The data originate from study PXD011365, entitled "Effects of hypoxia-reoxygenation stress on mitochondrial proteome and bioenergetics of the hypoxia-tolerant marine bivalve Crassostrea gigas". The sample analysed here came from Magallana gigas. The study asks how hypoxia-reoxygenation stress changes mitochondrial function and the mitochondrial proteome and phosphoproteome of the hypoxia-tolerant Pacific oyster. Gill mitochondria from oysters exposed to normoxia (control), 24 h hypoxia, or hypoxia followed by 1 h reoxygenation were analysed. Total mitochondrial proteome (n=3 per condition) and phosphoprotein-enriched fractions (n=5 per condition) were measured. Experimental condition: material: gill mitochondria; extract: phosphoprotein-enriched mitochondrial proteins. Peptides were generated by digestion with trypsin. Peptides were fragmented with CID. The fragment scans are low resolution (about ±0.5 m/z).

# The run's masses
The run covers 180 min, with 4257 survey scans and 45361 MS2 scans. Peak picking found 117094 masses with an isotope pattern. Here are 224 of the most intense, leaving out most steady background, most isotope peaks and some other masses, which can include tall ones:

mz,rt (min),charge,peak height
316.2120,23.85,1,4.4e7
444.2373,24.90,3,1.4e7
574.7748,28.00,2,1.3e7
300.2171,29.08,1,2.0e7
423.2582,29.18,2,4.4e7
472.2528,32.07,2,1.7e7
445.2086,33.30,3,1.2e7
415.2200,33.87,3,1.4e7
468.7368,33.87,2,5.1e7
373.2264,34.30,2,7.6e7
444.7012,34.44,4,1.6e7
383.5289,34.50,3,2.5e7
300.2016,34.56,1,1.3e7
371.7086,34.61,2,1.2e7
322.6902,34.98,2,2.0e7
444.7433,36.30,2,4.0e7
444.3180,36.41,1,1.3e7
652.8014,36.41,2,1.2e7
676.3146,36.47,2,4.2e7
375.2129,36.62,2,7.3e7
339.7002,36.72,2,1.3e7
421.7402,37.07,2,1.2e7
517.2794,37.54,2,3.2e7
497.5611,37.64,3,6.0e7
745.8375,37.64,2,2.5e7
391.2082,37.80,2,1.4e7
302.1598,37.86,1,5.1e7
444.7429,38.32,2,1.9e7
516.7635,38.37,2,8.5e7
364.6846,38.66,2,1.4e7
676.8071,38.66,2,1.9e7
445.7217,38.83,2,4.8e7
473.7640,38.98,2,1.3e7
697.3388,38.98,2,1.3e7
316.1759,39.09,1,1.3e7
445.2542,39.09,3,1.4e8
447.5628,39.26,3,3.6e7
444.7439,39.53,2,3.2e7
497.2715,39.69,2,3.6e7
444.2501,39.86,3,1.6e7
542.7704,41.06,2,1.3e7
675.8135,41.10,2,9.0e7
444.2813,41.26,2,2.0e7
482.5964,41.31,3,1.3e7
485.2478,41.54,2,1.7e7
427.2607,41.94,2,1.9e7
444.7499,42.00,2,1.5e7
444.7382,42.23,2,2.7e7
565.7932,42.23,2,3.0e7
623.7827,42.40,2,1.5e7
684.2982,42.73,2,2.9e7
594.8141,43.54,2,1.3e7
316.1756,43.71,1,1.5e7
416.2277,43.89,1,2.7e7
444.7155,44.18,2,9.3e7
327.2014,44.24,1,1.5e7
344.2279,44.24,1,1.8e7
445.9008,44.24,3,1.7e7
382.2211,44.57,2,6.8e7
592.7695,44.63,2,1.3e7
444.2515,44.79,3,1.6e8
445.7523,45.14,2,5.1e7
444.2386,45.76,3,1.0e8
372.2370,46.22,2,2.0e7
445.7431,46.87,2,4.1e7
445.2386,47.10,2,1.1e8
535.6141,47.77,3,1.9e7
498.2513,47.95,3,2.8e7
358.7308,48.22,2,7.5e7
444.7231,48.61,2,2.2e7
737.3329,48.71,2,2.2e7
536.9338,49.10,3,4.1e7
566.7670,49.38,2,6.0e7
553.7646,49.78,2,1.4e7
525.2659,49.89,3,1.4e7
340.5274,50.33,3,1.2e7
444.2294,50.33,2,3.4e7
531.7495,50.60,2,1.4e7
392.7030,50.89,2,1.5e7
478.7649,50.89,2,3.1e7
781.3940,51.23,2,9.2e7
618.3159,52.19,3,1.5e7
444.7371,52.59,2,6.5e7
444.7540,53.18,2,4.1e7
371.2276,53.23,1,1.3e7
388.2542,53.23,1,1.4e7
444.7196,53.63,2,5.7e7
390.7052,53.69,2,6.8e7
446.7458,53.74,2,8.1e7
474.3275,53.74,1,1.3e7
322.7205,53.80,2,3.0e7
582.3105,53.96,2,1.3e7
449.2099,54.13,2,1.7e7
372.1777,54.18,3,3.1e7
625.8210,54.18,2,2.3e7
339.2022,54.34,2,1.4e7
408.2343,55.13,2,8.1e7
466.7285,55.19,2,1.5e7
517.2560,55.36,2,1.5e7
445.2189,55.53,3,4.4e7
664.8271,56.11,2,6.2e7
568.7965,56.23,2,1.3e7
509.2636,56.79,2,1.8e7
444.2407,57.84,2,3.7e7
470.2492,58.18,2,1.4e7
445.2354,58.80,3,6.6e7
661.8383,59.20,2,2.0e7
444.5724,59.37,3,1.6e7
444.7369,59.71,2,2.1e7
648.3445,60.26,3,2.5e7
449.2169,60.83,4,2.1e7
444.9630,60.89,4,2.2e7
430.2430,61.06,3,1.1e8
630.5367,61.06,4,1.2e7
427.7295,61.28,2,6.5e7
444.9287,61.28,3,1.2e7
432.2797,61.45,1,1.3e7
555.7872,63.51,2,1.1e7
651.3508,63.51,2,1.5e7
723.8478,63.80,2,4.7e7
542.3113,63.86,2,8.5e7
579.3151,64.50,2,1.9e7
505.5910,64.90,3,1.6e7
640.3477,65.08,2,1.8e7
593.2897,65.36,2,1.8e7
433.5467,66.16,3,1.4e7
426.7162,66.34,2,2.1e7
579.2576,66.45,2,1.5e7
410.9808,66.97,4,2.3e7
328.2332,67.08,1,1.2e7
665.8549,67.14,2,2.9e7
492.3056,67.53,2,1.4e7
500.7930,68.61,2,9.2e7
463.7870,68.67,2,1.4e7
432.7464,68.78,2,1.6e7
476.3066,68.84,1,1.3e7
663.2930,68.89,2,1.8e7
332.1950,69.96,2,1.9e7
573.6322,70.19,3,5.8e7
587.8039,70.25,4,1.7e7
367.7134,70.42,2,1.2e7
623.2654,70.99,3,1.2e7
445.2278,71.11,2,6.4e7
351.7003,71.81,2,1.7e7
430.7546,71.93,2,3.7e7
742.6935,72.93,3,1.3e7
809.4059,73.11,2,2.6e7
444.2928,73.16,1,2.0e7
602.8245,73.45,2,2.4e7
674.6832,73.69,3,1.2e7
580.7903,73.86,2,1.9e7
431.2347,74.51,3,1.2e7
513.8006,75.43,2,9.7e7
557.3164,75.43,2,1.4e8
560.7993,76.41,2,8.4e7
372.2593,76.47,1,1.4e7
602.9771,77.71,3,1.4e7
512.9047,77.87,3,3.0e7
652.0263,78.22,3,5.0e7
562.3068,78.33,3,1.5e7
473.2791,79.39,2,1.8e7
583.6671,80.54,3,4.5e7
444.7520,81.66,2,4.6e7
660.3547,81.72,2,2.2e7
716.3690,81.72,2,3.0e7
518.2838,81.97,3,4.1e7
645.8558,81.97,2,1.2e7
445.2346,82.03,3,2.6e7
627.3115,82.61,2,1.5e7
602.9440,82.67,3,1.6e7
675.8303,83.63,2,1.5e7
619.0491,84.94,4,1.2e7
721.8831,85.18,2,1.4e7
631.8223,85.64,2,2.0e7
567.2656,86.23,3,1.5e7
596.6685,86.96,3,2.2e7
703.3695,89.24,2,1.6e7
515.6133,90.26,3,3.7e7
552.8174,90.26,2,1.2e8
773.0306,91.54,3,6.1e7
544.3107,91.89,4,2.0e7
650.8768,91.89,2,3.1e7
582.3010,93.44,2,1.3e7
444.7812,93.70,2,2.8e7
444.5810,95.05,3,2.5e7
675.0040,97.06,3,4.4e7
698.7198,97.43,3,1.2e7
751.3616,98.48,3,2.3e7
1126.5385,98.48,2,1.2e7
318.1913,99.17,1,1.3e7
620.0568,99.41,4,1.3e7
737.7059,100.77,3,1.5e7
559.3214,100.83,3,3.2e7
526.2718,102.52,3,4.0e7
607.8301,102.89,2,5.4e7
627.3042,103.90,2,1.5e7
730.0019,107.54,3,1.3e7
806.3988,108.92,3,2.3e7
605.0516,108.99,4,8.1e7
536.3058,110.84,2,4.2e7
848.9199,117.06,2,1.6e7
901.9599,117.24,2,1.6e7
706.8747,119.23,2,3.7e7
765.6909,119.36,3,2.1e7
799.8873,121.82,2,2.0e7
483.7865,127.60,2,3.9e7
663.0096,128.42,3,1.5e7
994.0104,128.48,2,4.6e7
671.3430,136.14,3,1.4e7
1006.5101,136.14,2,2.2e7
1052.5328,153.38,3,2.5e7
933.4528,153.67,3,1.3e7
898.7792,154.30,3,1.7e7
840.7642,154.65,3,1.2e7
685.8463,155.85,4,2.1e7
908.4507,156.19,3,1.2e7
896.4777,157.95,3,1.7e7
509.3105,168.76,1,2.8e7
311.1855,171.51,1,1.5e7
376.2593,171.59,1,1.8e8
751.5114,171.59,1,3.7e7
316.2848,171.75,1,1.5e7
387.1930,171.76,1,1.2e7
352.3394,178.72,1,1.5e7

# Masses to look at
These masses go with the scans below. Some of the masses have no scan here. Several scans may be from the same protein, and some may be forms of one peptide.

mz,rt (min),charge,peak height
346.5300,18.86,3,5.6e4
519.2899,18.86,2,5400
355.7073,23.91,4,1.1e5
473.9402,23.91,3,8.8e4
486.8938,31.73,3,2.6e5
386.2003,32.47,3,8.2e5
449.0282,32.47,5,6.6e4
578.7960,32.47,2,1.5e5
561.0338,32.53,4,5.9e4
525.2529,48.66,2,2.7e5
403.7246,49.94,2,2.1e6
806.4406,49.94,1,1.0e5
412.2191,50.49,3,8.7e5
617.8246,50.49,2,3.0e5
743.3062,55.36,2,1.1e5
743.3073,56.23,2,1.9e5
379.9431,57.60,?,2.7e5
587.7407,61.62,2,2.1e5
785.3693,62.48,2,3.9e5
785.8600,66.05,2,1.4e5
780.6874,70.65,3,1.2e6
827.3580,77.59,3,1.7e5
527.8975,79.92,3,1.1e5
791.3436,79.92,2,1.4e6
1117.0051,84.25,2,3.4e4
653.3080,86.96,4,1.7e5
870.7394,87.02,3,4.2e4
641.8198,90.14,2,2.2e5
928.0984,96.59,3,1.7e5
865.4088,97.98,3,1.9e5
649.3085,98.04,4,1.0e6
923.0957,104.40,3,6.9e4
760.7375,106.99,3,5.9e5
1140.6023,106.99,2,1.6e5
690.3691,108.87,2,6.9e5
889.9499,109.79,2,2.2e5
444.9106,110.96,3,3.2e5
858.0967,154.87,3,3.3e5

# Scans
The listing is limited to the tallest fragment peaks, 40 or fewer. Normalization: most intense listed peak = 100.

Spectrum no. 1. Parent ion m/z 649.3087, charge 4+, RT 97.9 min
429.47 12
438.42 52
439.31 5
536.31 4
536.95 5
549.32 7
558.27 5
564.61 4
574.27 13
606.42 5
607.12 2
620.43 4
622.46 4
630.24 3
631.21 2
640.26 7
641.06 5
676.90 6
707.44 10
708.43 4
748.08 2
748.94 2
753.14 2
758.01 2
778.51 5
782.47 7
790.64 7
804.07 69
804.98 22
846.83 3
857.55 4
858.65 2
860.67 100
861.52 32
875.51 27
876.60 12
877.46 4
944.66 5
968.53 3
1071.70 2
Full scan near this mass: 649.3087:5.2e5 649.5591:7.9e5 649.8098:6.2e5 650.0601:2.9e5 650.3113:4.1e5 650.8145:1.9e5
Putative IDs: {"THIDDWENC(cam)HLGQIPASAMVTAK": "probable, 90%"}
Protein: Transferrin-like domain-containing protein (A0A8W8IMA9, Magallana gigas)
Fragment matches: 860.67 b14(2+) | 804.07 b13(2+) | 438.42 y9(2+) | 875.51 y9 | 574.27 b14(3+) | 876.60 y9 iso1 | 429.47 y9-H2O(2+) | 707.44 y7 | 549.32 y5 | 778.51 y8 | 944.66 b16(2+) | 708.43 y7 iso1 | 620.43 y6 | 857.55 y9-H2O | 858.65 y9-H2O iso1

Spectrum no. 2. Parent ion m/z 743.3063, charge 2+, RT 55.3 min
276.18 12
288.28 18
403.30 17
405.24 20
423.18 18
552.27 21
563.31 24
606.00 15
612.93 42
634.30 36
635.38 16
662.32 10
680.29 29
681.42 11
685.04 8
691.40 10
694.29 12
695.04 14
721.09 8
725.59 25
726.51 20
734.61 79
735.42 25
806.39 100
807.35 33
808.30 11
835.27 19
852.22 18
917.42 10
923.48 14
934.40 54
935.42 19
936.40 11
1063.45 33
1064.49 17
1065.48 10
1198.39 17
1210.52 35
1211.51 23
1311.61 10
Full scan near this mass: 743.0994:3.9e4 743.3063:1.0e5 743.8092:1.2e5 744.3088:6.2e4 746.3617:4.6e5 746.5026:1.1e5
Putative IDs: {"C(pam)TFEQGDAC(cam)DLR": "favoured, 70%"}
Protein: Methyltransferase type 11 domain-containing protein (CGI_10004678, K1PB87, Magallana gigas), if the peptide is right
Fragment matches: 806.39 y7 | 734.61 precursor-H2O(2+) | 934.40 y8 | 634.30 y5 | 1210.52 y10 | 1063.45 y9 | 807.35 y7 iso1 | 680.29 b5 | 563.31 y4 | 1211.51 y10 iso1 | 552.27 b4 | 405.24 b3-H2O | 935.42 y8 iso1 | 835.27 b7-NH3 | 852.22 b7 | 423.18 b3 | 288.28 y2 | 403.30 y3 | 1064.49 y9 iso1 | 1198.39 b10 | 635.38 y5 iso1 | 606.00 y10(2+) | 923.48 b8 | 276.18 b2 | 681.42 b5 iso1 | 1311.61 y11 | 662.32 b5-H2O | 917.42 y8-NH3

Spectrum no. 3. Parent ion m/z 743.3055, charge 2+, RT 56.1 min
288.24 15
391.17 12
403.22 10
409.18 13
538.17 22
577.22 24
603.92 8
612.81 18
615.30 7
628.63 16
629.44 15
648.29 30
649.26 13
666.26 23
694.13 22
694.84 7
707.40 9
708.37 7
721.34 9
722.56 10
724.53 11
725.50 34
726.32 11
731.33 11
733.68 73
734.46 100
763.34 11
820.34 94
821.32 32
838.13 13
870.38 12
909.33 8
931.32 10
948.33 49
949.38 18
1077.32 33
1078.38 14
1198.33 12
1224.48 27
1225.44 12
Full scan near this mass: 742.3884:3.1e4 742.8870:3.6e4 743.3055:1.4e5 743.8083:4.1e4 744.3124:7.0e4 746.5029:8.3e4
Putative IDs: {"C(cam)TFEQGDAC(pam)DLR": "probable, 90%"}
Protein: Methyltransferase type 11 domain-containing protein (CGI_10004678, K1PB87, Magallana gigas)
Fragment matches: 734.46 precursor-H2O(2+) | 820.34 y7 | 948.33 y8 | 1077.32 y9 | 821.32 y7 iso1 | 648.29 y5 | 1224.48 y10 | 577.22 y4 | 666.26 b5 | 538.17 b4 | 612.81 y10(2+) | 949.38 y8 iso1 | 288.24 y2 | 1078.38 y9 iso1 | 409.18 b3 | 838.13 b7 | 1198.33 b10 | 1225.44 y10 iso1 | 391.17 b3-H2O | 763.34 y6 | 403.22 y3 | 931.32 y8-NH3 | 909.33 b8 | 603.92 y10-H2O(2+)

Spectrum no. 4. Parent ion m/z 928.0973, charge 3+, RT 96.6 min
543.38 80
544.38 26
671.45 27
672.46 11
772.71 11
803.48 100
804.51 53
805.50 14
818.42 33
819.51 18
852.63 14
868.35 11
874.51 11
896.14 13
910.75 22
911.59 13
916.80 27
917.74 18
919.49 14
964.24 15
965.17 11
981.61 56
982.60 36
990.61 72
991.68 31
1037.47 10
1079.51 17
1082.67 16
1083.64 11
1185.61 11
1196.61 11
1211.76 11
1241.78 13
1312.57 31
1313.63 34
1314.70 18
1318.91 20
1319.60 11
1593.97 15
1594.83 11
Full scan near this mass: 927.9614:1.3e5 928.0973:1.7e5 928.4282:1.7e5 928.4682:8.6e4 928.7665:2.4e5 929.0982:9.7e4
Putative IDs: {"AYHEQLTVADITNSC(cam)FEPANQM(ox)VK": "probable, 90%"}
Protein: Tubulin alpha chain (CGI_10007570, K1PE00, Magallana gigas)
Fragment matches: 803.48 y7 | 990.61 b17(2+) | 981.61 b17-H2O(2+) | 804.51 y7 iso1 | 1318.91 b23(2+) | 1079.51 y9 | 852.63 b15(2+) | 1241.78 b11 | 772.71 b14(2+)

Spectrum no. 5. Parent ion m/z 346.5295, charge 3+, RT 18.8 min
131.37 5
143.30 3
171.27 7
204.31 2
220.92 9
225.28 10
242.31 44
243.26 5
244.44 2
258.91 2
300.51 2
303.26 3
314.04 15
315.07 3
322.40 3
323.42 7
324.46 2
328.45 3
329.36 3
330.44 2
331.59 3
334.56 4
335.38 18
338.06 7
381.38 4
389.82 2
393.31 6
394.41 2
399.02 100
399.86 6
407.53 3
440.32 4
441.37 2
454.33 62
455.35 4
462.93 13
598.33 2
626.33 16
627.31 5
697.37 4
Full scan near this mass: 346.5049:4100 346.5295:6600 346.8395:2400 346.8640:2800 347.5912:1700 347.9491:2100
Putative IDs: {"LQVAGEVHGK": "secure, 99%"}
Protein: Calcium-binding mitochondrial carrier protein Aralar1 (CGI_10018434, K1QSK4, Magallana gigas)
Fragment matches: 399.02 y8(2+) | 242.31 b2 | 626.33 y6 | 314.04 y6(2+) | 462.93 y9(2+) | 220.92 y4(2+) | 627.31 y6 iso1 | 440.32 y4 | 598.33 b6

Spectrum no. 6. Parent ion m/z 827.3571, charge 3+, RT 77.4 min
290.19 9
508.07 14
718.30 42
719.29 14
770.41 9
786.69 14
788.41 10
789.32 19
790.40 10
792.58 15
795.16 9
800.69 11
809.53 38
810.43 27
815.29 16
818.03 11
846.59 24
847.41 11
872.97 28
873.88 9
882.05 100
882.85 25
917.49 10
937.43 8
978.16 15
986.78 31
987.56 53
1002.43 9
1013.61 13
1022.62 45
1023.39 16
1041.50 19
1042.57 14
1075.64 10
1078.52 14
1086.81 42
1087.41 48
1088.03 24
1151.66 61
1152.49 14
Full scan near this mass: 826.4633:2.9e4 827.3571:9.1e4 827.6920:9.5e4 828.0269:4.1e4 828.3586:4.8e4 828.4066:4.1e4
Putative IDs: {"TTNGDNALTEGTEEEKAPIAEEC(cam) isolated at M+1": "favoured, 80%"}
Protein: Uncharacterized protein (A0A8W8MMD0, Magallana gigas), if the peptide is right
Fragment matches: 1086.81 b21(2+) | 718.30 y6 | 986.78 b19(2+) | 789.32 y7 | 719.29 y6 iso1 | 508.07 y4 | 790.40 y7 iso1 | 917.49 y8 | 770.41 b8-NH3

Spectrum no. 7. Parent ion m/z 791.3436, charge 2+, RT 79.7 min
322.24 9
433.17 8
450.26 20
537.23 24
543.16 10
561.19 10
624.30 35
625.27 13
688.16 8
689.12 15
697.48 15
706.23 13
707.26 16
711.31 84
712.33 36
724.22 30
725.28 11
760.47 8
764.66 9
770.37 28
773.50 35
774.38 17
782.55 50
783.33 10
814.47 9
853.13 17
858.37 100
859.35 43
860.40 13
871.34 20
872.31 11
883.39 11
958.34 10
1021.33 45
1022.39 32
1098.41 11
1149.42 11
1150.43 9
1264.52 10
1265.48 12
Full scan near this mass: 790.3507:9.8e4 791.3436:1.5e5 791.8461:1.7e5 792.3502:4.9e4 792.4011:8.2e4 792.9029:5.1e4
Putative IDs: {"TSEDQYFSSSGAFR": "secure, 99%"}
Protein: Transferrin-like domain-containing protein (A0A8W8IMA9, Magallana gigas)
Fragment matches: 858.37 y8 | 711.31 y7 | 782.55 precursor-H2O(2+) | 1021.33 y9 | 859.35 y8 iso1 | 712.33 y7 iso1 | 624.30 y6 | 1022.39 y9 iso1 | 724.22 b6 | 537.23 y5 | 450.26 y4 | 871.34 b7 | 707.26 b6-NH3 | 697.48 y12(2+) | 706.23 b6-H2O | 625.27 y6 iso1 | 872.31 b7 iso1 | 1149.42 y10 | 725.28 b6 iso1 | 958.34 b8 | 1264.52 y11 | 543.16 b5-H2O | 561.19 b5 | 1150.43 y10 iso1 | 322.24 y2 | 433.17 b4

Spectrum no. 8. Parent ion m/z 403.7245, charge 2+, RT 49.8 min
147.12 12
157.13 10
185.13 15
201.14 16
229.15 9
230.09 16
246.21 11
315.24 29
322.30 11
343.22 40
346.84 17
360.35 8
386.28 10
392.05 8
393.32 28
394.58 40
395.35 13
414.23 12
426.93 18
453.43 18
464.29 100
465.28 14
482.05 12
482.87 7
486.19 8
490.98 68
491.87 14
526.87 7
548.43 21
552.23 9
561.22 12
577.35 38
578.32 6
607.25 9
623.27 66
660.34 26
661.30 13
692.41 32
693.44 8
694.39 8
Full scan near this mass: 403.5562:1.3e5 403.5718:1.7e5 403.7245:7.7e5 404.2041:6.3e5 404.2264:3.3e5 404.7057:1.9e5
Putative IDs: {"GGDIAFVK": "secure, 99%"}
Protein: Transferrin-like domain-containing protein (A0A8W8IMA9, Magallana gigas)
Fragment matches: 464.29 y4 | 394.58 precursor-H2O(2+) | 343.22 b4 | 577.35 y5 | 692.41 y6 | 393.32 y3 | 660.34 b7 | 346.84 y6(2+) | 230.09 b3 | 465.28 y4 iso1 | 661.30 b7 iso1 | 147.12 y1 | 414.23 b5 | 561.22 b6 | 246.21 y2 | 229.15 y2-NH3 | 693.44 y6 iso1 | 578.32 y5 iso1

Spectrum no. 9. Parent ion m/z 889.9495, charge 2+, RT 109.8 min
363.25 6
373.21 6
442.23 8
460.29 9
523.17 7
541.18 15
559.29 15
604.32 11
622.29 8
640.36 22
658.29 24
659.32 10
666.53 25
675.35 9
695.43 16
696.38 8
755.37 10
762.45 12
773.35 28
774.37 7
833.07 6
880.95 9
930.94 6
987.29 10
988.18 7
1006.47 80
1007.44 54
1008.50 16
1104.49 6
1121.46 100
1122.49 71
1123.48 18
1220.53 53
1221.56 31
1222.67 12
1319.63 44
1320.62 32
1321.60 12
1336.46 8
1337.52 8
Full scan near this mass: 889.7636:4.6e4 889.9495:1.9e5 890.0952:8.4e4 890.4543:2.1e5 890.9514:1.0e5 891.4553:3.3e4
Putative IDs: {"GTDSVVVDPFSAQLTSR": "secure, 99%"}
Protein: E3 ubiquitin-protein ligase CBL (A0A8W8KUE0, Magallana gigas)
Fragment matches: 1121.46 y10 | 1006.47 y9 | 1122.49 y10 iso1 | 1007.44 y9 iso1 | 1220.53 y11 | 1319.63 y12 | 1320.62 y12 iso1 | 1221.56 y11 iso1 | 773.35 b8 | 658.29 b7 | 640.36 b7-H2O | 559.29 b6 | 541.18 b6-H2O | 762.45 y7 | 604.32 y5 | 755.37 b8-H2O | 659.32 b7 iso1 | 880.95 precursor-H2O(2+) | 460.29 b5 | 675.35 y6 | 442.23 b5-H2O | 774.37 b8 iso1 | 363.25 y3

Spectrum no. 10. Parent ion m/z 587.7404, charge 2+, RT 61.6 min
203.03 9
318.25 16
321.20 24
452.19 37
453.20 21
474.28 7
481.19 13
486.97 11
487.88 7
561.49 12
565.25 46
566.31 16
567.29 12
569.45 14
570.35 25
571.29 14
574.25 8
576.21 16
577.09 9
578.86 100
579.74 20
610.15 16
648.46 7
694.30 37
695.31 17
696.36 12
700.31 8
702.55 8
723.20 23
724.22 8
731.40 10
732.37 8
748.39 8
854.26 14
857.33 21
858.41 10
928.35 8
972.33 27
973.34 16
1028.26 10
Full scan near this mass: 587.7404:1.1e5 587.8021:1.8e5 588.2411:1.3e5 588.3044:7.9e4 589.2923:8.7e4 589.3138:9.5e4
Putative IDs: {"SDDYELMC(pam)K": "probable, 90%"}
Protein: Transferrin-like domain-containing protein (A0A8W8IMA9, Magallana gigas)
Fragment matches: 578.86 precursor-H2O(2+) | 565.25 y4 | 694.30 y5 | 452.19 y3 | 972.33 y7 | 321.20 y2 | 723.20 b6 | 857.33 y6 | 695.31 y5 iso1 | 973.34 y7 iso1 | 566.31 y4 iso1 | 610.15 b5 | 854.26 b7 | 481.19 b4 | 486.97 y7(2+) | 858.41 y6 iso1 | 1028.26 b8 | 203.03 b2 | 724.22 b6 iso1

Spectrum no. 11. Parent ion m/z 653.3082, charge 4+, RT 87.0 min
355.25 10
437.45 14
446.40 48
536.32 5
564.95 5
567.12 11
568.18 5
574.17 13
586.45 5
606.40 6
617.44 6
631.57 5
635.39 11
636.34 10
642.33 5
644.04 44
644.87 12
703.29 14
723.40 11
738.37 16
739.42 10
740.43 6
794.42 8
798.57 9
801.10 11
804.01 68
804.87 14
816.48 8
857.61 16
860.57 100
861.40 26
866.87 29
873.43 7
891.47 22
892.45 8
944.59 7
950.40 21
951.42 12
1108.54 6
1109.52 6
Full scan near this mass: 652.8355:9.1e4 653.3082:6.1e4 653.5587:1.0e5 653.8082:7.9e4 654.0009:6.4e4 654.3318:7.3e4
Against scan 1, the neutral mass is about 16.00 Da heavier. The peaks in common include that scan's b13(2+), b14(2+), b14(3+) and b16(2+). Moved by the same mass, divided by the ion's charge: scan 1's y7 to 723.40, y8 to 794.42, y9 to 891.47, y9(2+) to 446.40.
Putative IDs: {"THIDDWENC(cam)HLGQIPASAM(ox)VTAK": "probable, 90%"}
Protein: Transferrin-like domain-containing protein (A0A8W8IMA9, Magallana gigas)
Fragment matches: 860.57 b14(2+) | 804.01 b13(2+) | 446.40 y9(2+) | 891.47 y9 | 857.61 y16(2+) | 574.17 b14(3+) | 723.40 y7 | 567.12 y11(2+) | 798.57 b21(3+) | 794.42 y8 | 892.45 y9 iso1 | 873.43 y9-H2O | 944.59 b16(2+) | 606.40 b15(3+)

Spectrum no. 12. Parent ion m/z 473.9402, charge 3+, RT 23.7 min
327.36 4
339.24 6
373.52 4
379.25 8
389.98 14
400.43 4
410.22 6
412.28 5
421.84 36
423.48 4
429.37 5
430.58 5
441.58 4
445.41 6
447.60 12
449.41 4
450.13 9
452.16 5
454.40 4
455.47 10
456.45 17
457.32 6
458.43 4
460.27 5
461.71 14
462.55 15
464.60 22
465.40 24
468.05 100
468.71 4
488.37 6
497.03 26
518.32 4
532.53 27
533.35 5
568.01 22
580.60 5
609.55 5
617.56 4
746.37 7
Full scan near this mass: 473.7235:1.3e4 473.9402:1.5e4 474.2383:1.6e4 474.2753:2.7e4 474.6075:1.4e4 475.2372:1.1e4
Putative IDs: {"EGVAAVDKLHKPR": "secure, 99%"}
Protein: LEM domain-containing protein (A0A8W8LRI5, Magallana gigas)
Fragment matches: 468.05 precursor-H2O(3+) | 532.53 y9(2+) | 497.03 y8(2+) | 568.01 y10(2+) | 389.98 y6(2+) | 447.60 y7(2+) | 617.56 y11(2+)

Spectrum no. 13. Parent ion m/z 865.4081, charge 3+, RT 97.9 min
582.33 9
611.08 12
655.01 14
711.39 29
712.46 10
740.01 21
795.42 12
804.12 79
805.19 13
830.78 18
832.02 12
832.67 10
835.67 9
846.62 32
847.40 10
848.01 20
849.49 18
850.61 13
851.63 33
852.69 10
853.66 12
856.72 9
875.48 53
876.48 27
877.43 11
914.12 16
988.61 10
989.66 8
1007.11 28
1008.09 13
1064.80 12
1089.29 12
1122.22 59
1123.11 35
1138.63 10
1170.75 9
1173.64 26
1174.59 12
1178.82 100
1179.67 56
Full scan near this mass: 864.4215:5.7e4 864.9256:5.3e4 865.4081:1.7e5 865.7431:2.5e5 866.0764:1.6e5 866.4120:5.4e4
Relative to scan 11, the neutral mass is about 16.00 Da lighter. Recurring here: that scan's b13(2+). Moved by the same mass, divided by the ion's charge: that scan's y9 to 875.48, y16(2+) to 849.49.
Putative IDs: {"THIDDWENC(cam)HLGQIPASAMVTAK": "secure, 99%"}
Protein: Transferrin-like domain-containing protein (A0A8W8IMA9, Magallana gigas)
Fragment matches: 1178.82 y21(2+) | 804.12 b13(2+) | 1122.22 y20(2+) | 875.48 y9 | 851.63 b14-H2O(2+) | 711.39 b11(2+) | 1007.11 y18(2+) | 876.48 y9 iso1 | 1173.64 y12 | 740.01 b12(2+) | 849.49 y16(2+) | 914.12 y17(2+) | 655.01 b10(2+) | 1174.59 y12 iso1 | 1089.29 b19(2+) | 1064.80 y19(2+) | 1138.63 b20(2+) | 988.61 y10 | 582.33 b5

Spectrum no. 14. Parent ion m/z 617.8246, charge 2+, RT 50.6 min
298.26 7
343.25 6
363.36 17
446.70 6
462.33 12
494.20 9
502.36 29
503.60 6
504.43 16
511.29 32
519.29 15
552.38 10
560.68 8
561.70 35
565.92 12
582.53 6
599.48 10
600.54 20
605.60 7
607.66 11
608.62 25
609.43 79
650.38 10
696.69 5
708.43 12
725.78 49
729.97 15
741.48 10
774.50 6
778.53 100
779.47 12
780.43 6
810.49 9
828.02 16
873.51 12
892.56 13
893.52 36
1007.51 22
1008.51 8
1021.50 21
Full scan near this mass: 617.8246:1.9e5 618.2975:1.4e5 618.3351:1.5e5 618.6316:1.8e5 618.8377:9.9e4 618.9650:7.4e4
Putative IDs: {"NLDIERPSYK": "secure, 99%"}
Protein: a variant or close relative of Tubulin alpha chain (CGI_10007570, K1PE00, Magallana gigas)
Fragment matches: 1007.51 y8 | 504.43 y8(2+) | 892.56 y7 | 650.38 y5 | 741.48 b6 | 494.20 y4 | 810.49 a7 | 1008.51 y8 iso1 | 446.70 y7(2+) | 343.25 b3

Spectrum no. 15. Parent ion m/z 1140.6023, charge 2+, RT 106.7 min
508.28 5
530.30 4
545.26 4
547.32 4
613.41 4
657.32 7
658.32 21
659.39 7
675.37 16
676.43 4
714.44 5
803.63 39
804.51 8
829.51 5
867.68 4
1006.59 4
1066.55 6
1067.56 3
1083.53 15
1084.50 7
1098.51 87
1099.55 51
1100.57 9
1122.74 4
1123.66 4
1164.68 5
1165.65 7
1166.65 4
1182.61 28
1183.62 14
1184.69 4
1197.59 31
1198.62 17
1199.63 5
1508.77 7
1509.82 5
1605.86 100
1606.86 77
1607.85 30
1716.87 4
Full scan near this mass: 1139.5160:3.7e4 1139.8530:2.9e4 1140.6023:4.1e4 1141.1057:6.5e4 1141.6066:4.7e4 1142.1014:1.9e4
Putative IDs: {"VGINYQPPTIVPGDDLAQVQR": "probable, 90%"}
Protein: a variant or close relative of Tubulin alpha chain (CGI_10007570, K1PE00, Magallana gigas)
Fragment matches: 1605.86 y15 | 1098.51 y10 | 1606.86 y15 iso1 | 1099.55 y10 iso1 | 803.63 y15(2+) | 1197.59 y11 | 1182.61 b11 | 658.32 b6-NH3 | 1198.62 y11 iso1 | 675.37 b6 | 1083.53 b10 | 1183.62 b11 iso1 | 659.39 b6-NH3 iso1 | 1084.50 b10 iso1 | 1165.65 b11-NH3 | 1508.77 y14 | 657.32 b6-H2O | 1066.55 b10-NH3 | 829.51 y7 | 1164.68 b11-H2O | 1509.82 y14 iso1 | 714.44 y6 | 867.68 y16(2+) | 1166.65 b11-NH3 iso1 | 676.43 b6 iso1 | 547.32 b5 | 1716.87 y16-NH3 | 1067.56 b10-NH3 iso1

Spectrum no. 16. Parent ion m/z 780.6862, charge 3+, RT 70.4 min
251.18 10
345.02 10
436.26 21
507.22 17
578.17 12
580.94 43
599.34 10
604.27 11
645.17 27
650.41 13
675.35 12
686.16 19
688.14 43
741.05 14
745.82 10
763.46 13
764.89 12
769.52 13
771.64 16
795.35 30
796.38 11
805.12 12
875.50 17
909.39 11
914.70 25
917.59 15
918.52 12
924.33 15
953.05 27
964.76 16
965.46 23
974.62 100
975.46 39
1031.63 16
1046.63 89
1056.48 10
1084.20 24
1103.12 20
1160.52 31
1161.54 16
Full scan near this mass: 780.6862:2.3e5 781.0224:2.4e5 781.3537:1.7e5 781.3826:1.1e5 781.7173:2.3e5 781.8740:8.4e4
Putative IDs: {"DYNPNQKPVSLC(cam)EGC(cam)AAGGFR": "secure, 99%"}
Protein: Transferrin-like domain-containing protein (A0A8W8IMA9, Magallana gigas)
Fragment matches: 974.62 y18(2+) | 688.14 y19(3+) | 795.35 y8 | 953.05 b17(2+) | 965.46 y18-H2O(2+) | 436.26 y4 | 507.22 y5 | 1031.63 y19(2+) | 917.59 b16(2+) | 924.33 y9 | 741.05 y14(2+) | 578.17 y6 | 805.12 y15(2+) | 604.27 b5 | 796.38 y8 iso1 | 599.34 y11(2+) | 1056.48 b9

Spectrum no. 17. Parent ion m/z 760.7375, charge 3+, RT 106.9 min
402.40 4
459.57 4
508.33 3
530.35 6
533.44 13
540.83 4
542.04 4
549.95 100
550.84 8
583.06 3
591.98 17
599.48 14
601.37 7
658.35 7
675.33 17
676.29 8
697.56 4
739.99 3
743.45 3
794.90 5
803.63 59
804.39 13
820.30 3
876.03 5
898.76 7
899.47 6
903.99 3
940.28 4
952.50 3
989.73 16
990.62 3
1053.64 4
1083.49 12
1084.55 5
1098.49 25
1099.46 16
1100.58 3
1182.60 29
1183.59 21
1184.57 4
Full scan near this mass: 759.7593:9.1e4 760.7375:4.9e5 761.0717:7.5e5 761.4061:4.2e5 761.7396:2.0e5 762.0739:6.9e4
Same neutral mass as scan 15, at another charge and at about the same time. The peaks in common include scan 15's b6, b10, b11, y10 and y15(2+).
Putative IDs: {"VGINYQPPTIVPGDDLAQVQR": "probable, 90%"}
Protein: a variant or close relative of Tubulin alpha chain (CGI_10007570, K1PE00, Magallana gigas)
Fragment matches: 549.95 y10(2+) | 803.63 y15(2+) | 1182.60 b11 | 1098.49 y10 | 1183.59 b11 iso1 | 675.33 b6 | 591.98 b11(2+) | 989.73 b19(2+) | 1099.46 y10 iso1 | 599.48 y11(2+) | 533.44 b10-H2O(2+) | 1083.49 b10 | 676.29 b6 iso1 | 658.35 b6-NH3 | 601.37 y5 | 530.35 y4 | 1084.55 b10 iso1 | 876.03 b17(2+) | 540.83 y10-H2O(2+) | 952.50 b9-H2O

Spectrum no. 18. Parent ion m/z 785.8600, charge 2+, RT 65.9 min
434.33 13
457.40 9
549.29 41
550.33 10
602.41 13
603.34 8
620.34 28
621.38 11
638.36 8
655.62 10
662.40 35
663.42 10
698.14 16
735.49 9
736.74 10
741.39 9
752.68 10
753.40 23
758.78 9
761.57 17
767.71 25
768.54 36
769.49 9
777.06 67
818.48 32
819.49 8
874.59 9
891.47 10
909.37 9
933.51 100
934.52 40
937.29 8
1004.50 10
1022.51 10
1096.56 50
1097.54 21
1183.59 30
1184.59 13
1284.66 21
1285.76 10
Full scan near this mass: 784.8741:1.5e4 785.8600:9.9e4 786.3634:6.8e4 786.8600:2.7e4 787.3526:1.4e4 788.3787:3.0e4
Putative IDs: {"TGQTSYN(deam)GVIDC(cam)VR": "secure, 99%"}
Protein: Calcium-binding mitochondrial carrier protein Aralar1 (CGI_10018434, K1QSK4, Magallana gigas)
Fragment matches: 933.51 y8 | 777.06 precursor-H2O(2+) | 1096.56 y9 | 549.29 y4 | 934.52 y8 iso1 | 662.40 y5 | 818.48 y7 | 1183.59 y10 | 620.34 b6-H2O | 753.40 b7 | 1284.66 y11 | 1097.54 y9 iso1 | 761.57 y6 | 1184.59 y10 iso1 | 434.33 y3 | 1285.76 y11 iso1 | 1022.51 b10 | 1004.50 b10-H2O | 663.42 y5 iso1 | 550.33 y4 iso1 | 891.47 b9-H2O | 735.49 y13(2+) or b7-H2O | 909.37 b9 | 457.40 b5-H2O | 819.49 y7 iso1 | 638.36 b6

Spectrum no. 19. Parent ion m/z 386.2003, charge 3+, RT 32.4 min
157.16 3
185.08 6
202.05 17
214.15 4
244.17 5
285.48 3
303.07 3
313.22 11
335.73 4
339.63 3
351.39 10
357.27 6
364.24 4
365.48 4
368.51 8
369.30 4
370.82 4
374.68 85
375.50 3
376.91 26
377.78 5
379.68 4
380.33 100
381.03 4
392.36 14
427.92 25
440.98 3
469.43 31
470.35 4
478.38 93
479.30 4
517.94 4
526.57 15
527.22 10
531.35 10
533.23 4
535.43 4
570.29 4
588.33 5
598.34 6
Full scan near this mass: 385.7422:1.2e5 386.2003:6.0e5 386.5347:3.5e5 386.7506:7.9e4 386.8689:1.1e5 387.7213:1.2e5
Putative IDs: {"SNTALHFNPR": "secure, 99%"}
Protein: Galectin (A0A8W8I3Y3, Magallana gigas)
Fragment matches: 380.33 precursor-H2O(3+) | 478.38 y8(2+) | 427.92 y7(2+) | 202.05 b2 | 526.57 y9-H2O(2+) | 392.36 y6(2+) | 535.43 y9(2+) | 335.73 y5(2+) | 533.23 y4 | 303.07 b3 | 157.16 y1-H2O

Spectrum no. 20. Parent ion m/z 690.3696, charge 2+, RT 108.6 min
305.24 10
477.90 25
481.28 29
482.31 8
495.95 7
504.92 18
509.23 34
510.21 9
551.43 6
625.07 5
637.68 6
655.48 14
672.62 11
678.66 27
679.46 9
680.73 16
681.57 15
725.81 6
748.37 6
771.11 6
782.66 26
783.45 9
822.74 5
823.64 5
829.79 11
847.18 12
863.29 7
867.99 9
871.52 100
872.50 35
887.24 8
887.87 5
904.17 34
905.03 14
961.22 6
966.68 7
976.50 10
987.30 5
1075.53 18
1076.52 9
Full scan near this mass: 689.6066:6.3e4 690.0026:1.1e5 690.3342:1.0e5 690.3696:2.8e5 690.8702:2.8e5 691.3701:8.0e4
Putative IDs: {"(pyro)-QLFHPEQLVTGK": "favoured, 70%"}
Protein: a variant or close relative of Tubulin alpha chain (CGI_10007570, K1PE00, Magallana gigas), if the peptide is right
Fragment matches: 871.52 y8 | 872.50 y8 iso1 | 509.23 b4 | 481.28 a4 | 1075.53 b9 | 504.92 y9(2+) | 305.24 y3 | 976.50 b8 | 1076.52 b9 iso1 | 510.21 b4 iso1 | 495.95 y9-H2O(2+) | 863.29 b7

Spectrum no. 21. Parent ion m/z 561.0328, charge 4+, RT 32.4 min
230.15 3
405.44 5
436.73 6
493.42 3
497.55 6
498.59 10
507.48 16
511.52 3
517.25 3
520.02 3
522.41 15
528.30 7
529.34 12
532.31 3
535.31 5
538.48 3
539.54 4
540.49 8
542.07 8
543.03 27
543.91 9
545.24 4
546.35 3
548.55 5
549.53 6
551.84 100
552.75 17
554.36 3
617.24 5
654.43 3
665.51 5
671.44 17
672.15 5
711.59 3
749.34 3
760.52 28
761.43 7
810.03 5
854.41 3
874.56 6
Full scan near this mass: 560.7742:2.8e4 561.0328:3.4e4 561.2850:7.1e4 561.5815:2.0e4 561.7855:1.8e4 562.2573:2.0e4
Putative IDs: {"TKYTEVPDDEERSPPPKPR": "secure, 99%"}
Protein: LEM domain-containing protein (A0A8W8LRI5, Magallana gigas)
Fragment matches: 760.52 y13(2+) or y7-H2O | 671.44 y17(3+) | 507.48 y13(3+) | 874.56 y15(2+) | 810.03 y14(2+) | 532.31 y9(2+) | 230.15 b2

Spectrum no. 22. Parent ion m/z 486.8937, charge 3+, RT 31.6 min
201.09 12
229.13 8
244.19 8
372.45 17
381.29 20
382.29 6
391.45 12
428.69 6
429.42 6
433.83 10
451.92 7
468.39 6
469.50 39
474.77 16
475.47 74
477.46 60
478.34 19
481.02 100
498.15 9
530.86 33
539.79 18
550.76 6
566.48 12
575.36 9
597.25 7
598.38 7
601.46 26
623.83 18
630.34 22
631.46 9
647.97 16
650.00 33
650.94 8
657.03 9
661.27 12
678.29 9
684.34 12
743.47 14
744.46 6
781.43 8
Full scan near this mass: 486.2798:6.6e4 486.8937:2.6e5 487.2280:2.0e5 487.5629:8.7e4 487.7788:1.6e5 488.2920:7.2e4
Putative IDs: {"C(cam)PTRYPSTDAYK": "secure, 99%"}
Protein: Uncharacterized protein (A0A8W8JZU8, Magallana gigas)
Fragment matches: 481.02 precursor-H2O(3+) | 650.00 y11(2+) | 530.86 b9-H2O(2+) | 601.46 y10(2+) | 381.29 y3 | 539.79 b9(2+) | 647.97 b11-H2O(2+) | 566.48 b10-H2O(2+) | 684.34 y6 | 661.27 b5-NH3 | 391.45 y7(2+) | 433.83 y11(3+) | 575.36 b10(2+) | 657.03 b11(2+) | 498.15 b4-NH3 | 678.29 b5 | 781.43 y7 | 597.25 y5 | 550.76 y9(2+) | 382.29 y3 iso1

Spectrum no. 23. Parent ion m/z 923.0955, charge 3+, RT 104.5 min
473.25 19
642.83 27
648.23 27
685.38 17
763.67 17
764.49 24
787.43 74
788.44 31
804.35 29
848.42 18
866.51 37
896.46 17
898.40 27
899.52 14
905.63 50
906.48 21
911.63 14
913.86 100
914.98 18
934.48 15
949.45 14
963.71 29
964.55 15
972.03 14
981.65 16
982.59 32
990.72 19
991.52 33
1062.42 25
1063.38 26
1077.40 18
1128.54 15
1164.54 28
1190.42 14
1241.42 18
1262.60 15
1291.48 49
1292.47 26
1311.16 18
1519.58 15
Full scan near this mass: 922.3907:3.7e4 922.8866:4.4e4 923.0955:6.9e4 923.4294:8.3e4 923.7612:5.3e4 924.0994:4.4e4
Against scan 4, this peptide measures about 15.01 Da lighter. The peaks in common include scan 4's b11 and b17(2+). Shifted by that mass, divided by the ion's charge: scan 4's b23(2+) to 1311.16.
Putative IDs: {"AYHEQLTVADITN(deam)SC(cam)FEPANQMVK": "uncertain, 55%"}
Protein: Tubulin alpha chain (CGI_10007570, K1PE00, Magallana gigas), if the peptide is right
Fragment matches: 913.86 y16(2+) | 787.43 y7 | 788.44 y7 iso1 | 898.40 y8-H2O | 1063.38 y9 | 990.72 b17(2+) | 1311.16 b23(2+) | 1241.42 b11 | 763.67 y13(2+) or b14-H2O(2+) | 1128.54 b10 | 899.52 y8-H2O iso1

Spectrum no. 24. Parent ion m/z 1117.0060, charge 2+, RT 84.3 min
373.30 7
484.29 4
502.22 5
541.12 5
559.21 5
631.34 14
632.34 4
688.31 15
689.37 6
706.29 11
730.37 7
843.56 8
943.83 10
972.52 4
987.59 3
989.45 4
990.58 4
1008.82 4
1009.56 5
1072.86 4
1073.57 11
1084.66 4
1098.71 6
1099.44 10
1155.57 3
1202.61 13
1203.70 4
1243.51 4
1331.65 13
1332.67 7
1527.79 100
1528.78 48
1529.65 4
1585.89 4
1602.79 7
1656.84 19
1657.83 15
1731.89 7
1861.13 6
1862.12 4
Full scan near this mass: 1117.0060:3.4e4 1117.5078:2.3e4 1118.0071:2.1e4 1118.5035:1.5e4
Putative IDs: {"ESMTQEPVEETELVEEPEK": "secure, 99%"}
Protein: Solute carrier family 13 member 3 (A0A8W8KA96, Magallana gigas)
Fragment matches: 1527.79 y13 | 1528.78 y13 iso1 | 1656.84 y14 | 688.31 b6-H2O | 1657.83 y14 iso1 | 631.34 y5 | 1331.65 y11 | 1202.61 y10 | 1073.57 y9 | 706.29 b6 | 943.83 y16(2+) | 843.56 y7 | 730.37 y6 | 1332.67 y11 iso1 | 373.30 y3 | 1731.89 b15 | 1602.79 b14 | 502.22 y4 | 559.21 b5-H2O | 484.29 y4-H2O | 1243.51 b11-H2O | 632.34 y5 iso1 | 972.52 y8 | 1203.70 y10 iso1 | 1585.89 b14-NH3

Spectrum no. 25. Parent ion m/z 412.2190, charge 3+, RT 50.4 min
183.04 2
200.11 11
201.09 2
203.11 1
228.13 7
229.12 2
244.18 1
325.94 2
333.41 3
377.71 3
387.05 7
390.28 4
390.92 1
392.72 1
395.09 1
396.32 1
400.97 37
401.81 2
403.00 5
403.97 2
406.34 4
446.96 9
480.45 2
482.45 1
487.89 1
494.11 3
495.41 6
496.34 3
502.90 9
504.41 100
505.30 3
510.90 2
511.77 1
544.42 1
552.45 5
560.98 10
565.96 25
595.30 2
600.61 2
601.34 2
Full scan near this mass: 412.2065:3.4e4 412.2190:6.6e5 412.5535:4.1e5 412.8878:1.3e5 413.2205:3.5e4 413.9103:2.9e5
Putative IDs: {"NLDIERPSYK": "secure, 99%"}
Protein: a variant or close relative of Tubulin alpha chain (CGI_10007570, K1PE00, Magallana gigas)
Fragment matches: 504.41 y8(2+) | 200.11 a2 | 560.98 y9(2+) | 446.96 y7(2+) | 228.13 b2 | 390.28 y6(2+)

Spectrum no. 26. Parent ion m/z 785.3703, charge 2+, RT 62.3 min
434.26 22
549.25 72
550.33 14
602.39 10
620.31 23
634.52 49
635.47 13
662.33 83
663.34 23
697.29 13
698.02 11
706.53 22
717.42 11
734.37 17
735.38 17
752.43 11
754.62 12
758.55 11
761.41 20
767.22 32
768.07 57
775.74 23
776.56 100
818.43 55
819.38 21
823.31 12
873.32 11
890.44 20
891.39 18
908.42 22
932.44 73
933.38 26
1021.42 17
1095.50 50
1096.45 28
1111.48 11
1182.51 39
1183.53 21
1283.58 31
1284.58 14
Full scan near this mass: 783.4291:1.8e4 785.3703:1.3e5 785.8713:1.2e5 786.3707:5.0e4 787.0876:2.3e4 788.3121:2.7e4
Compared with scan 18, this peptide measures about 0.98 Da lighter. The peaks in common include scan 18's y3, y4, y5, y6 and y7.
Putative IDs: {"TGQTSYNGVIDC(cam)VR": "secure, 99%"}
Protein: Calcium-binding mitochondrial carrier protein Aralar1 (CGI_10018434, K1QSK4, Magallana gigas)
Fragment matches: 776.56 precursor-H2O(2+) | 662.33 y5 | 932.44 y8 | 549.25 y4 | 818.43 y7 | 1095.50 y9 | 1182.51 y10 | 1283.58 y11 | 1096.45 y9 iso1 | 933.38 y8 iso1 | 620.31 b6-H2O | 663.34 y5 iso1 | 908.42 b9 | 706.53 y12(2+) | 434.26 y3 | 1183.53 y10 iso1 | 819.38 y7 iso1 | 761.41 y6 | 890.44 b9-H2O | 1021.42 b10 | 734.37 b7-H2O | 550.33 y4 iso1 | 1284.58 y11 iso1 | 752.43 b7

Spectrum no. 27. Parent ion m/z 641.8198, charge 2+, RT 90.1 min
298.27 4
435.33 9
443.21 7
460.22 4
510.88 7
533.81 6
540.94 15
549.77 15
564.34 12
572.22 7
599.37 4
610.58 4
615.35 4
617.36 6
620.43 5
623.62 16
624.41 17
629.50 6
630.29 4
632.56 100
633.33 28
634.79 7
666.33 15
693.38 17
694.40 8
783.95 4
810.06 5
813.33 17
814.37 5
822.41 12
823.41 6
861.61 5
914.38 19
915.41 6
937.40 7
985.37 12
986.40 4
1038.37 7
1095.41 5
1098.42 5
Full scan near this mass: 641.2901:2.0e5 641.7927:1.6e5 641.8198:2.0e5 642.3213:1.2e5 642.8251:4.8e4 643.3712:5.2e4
Putative IDs: {"LALATFN(deam)GMESK": "favoured, 70%"}
Protein: Calcium-binding mitochondrial carrier protein Aralar1 (CGI_10018434, K1QSK4, Magallana gigas), if the peptide is right
Fragment matches: 632.56 precursor-H2O(2+) | 914.38 y8 | 813.33 y7 | 549.77 y10(2+) | 540.94 y10-H2O(2+) | 666.33 y6 | 985.37 y9 | 617.36 b6 | 915.41 y8 iso1 | 1098.42 y10 | 814.37 y7 iso1 | 599.37 b6-H2O | 298.27 b3 | 986.40 y9 iso1

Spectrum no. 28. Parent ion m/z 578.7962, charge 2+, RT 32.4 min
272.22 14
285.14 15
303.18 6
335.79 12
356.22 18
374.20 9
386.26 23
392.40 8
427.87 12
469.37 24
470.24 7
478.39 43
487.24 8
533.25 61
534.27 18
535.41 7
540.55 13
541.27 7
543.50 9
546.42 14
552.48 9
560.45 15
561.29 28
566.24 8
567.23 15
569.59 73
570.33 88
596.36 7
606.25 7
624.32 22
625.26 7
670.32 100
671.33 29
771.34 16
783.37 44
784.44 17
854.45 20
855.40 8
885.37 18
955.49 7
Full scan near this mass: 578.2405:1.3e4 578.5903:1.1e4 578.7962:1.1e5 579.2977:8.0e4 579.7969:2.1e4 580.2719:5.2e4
Same neutral mass as scan 19, in a different charge state and at about the same time. Recurring here: that scan's b3, y4, y5(2+), y6(2+), y7(2+) and y8(2+).
Putative IDs: {"SNTALHFNPR": "secure, 99%"}
Protein: Galectin (A0A8W8I3Y3, Magallana gigas)
Fragment matches: 670.32 y5 | 569.59 precursor-H2O(2+) | 533.25 y4 | 783.37 y6 | 478.39 y8(2+) | 671.33 y5 iso1 | 469.37 y8-H2O(2+) or b5-H2O | 386.26 y3 | 624.32 b6 | 854.45 y7 | 885.37 b8 | 534.27 y4 iso1 | 356.22 b4-H2O | 784.44 y6 iso1 | 771.34 b7 | 285.14 b3-H2O | 272.22 y2 | 427.87 y7(2+) | 335.79 y5(2+) | 374.20 b4 | 487.24 b5 | 392.40 y6(2+) | 855.40 y7 iso1 | 955.49 y8 | 596.36 a6 | 625.26 b6 iso1 | 606.25 b6-H2O | 303.18 b3

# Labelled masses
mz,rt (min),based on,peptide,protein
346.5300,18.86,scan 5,LQVAGEVHGK,Calcium-binding mitochondrial carrier protein Aralar1 (K1QSK4)
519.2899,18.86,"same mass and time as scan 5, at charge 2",LQVAGEVHGK,Calcium-binding mitochondrial carrier protein Aralar1 (K1QSK4)
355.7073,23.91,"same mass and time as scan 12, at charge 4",EGVAAVDKLHKPR,LEM domain-containing protein (A0A8W8LRI5)
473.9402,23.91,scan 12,EGVAAVDKLHKPR,LEM domain-containing protein (A0A8W8LRI5)
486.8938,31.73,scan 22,C(cam)PTRYPSTDAYK,Uncharacterized protein (A0A8W8JZU8)
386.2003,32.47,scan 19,SNTALHFNPR,Galectin (A0A8W8I3Y3)
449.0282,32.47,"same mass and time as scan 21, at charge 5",TKYTEVPDDEERSPPPKPR,LEM domain-containing protein (A0A8W8LRI5)
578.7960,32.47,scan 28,SNTALHFNPR,Galectin (A0A8W8I3Y3)
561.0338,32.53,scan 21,TKYTEVPDDEERSPPPKPR,LEM domain-containing protein (A0A8W8LRI5)
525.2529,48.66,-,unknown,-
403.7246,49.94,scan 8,GGDIAFVK,Transferrin-like domain-containing protein (A0A8W8IMA9)
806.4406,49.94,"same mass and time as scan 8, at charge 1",GGDIAFVK,Transferrin-like domain-containing protein (A0A8W8IMA9)
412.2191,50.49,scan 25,NLDIERPSYK,a variant or close relative of Tubulin alpha chain (K1PE00)
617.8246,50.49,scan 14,NLDIERPSYK,a variant or close relative of Tubulin alpha chain (K1PE00)
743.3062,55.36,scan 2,C(pam)TFEQGDAC(cam)DLR (uncertain),"Methyltransferase type 11 domain-containing protein (K1PB87), if the peptide is right"
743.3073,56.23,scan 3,C(cam)TFEQGDAC(pam)DLR,Methyltransferase type 11 domain-containing protein (K1PB87)
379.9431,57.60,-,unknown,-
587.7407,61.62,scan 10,SDDYELMC(pam)K,Transferrin-like domain-containing protein (A0A8W8IMA9)
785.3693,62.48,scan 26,TGQTSYNGVIDC(cam)VR,Calcium-binding mitochondrial carrier protein Aralar1 (K1QSK4)
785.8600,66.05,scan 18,TGQTSYN(deam)GVIDC(cam)VR,Calcium-binding mitochondrial carrier protein Aralar1 (K1QSK4)
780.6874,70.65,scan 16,DYNPNQKPVSLC(cam)EGC(cam)AAGGFR,Transferrin-like domain-containing protein (A0A8W8IMA9)
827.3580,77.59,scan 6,TTNGDNALTEGTEEEKAPIAEEC(cam) isolated at M+1 (uncertain),"Uncharacterized protein (A0A8W8MMD0), if the peptide is right"
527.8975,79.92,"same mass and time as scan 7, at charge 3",TSEDQYFSSSGAFR,Transferrin-like domain-containing protein (A0A8W8IMA9)
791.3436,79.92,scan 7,TSEDQYFSSSGAFR,Transferrin-like domain-containing protein (A0A8W8IMA9)
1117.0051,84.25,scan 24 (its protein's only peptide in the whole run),ESMTQEPVEETELVEEPEK,Solute carrier family 13 member 3 (A0A8W8KA96) (rests on one peptide)
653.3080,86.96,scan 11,THIDDWENC(cam)HLGQIPASAM(ox)VTAK,Transferrin-like domain-containing protein (A0A8W8IMA9)
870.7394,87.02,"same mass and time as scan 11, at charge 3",THIDDWENC(cam)HLGQIPASAM(ox)VTAK,Transferrin-like domain-containing protein (A0A8W8IMA9)
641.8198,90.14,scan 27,LALATFN(deam)GMESK (uncertain),"Calcium-binding mitochondrial carrier protein Aralar1 (K1QSK4), if the peptide is right"
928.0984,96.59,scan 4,AYHEQLTVADITNSC(cam)FEPANQM(ox)VK,Tubulin alpha chain (K1PE00)
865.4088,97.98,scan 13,THIDDWENC(cam)HLGQIPASAMVTAK,Transferrin-like domain-containing protein (A0A8W8IMA9)
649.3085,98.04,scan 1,THIDDWENC(cam)HLGQIPASAMVTAK,Transferrin-like domain-containing protein (A0A8W8IMA9)
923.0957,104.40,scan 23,AYHEQLTVADITN(deam)SC(cam)FEPANQMVK (uncertain),"Tubulin alpha chain (K1PE00), if the peptide is right"
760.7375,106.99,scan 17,VGINYQPPTIVPGDDLAQVQR,a variant or close relative of Tubulin alpha chain (K1PE00)
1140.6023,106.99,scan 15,VGINYQPPTIVPGDDLAQVQR,a variant or close relative of Tubulin alpha chain (K1PE00)
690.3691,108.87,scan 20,(pyro)-QLFHPEQLVTGK (uncertain),"a variant or close relative of Tubulin alpha chain (K1PE00), if the peptide is right"
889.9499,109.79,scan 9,GTDSVVVDPFSAQLTSR,E3 ubiquitin-protein ligase CBL (A0A8W8KUE0)
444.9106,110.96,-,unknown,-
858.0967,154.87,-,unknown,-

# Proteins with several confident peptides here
- Scans 1, 7, 8, 10, 11, 13 and 16: 5 peptides of Transferrin-like domain-containing protein (A0A8W8IMA9, Magallana gigas). These scans cover residues 548-568, 573-586, 592-599, 621-629 and 634-656 of its 767 residues.
- Scans 4, 14, 15, 17 and 25: 3 peptides of Tubulin alpha chain (CGI_10007570, K1PE00, Magallana gigas) or of its close relatives. Scans 20 and 23 may belong here too.
- Scans 5, 18 and 26: 2 peptides of Calcium-binding mitochondrial carrier protein Aralar1 (CGI_10018434, K1QSK4, Magallana gigas). These scans cover residues 903-912 and 1001-1014 of its 1114 residues. Scan 27 may belong here too.
- Scans 12 and 21: 2 peptides of LEM domain-containing protein (A0A8W8LRI5, Magallana gigas). These scans cover residues 43-74 of its 164 residues.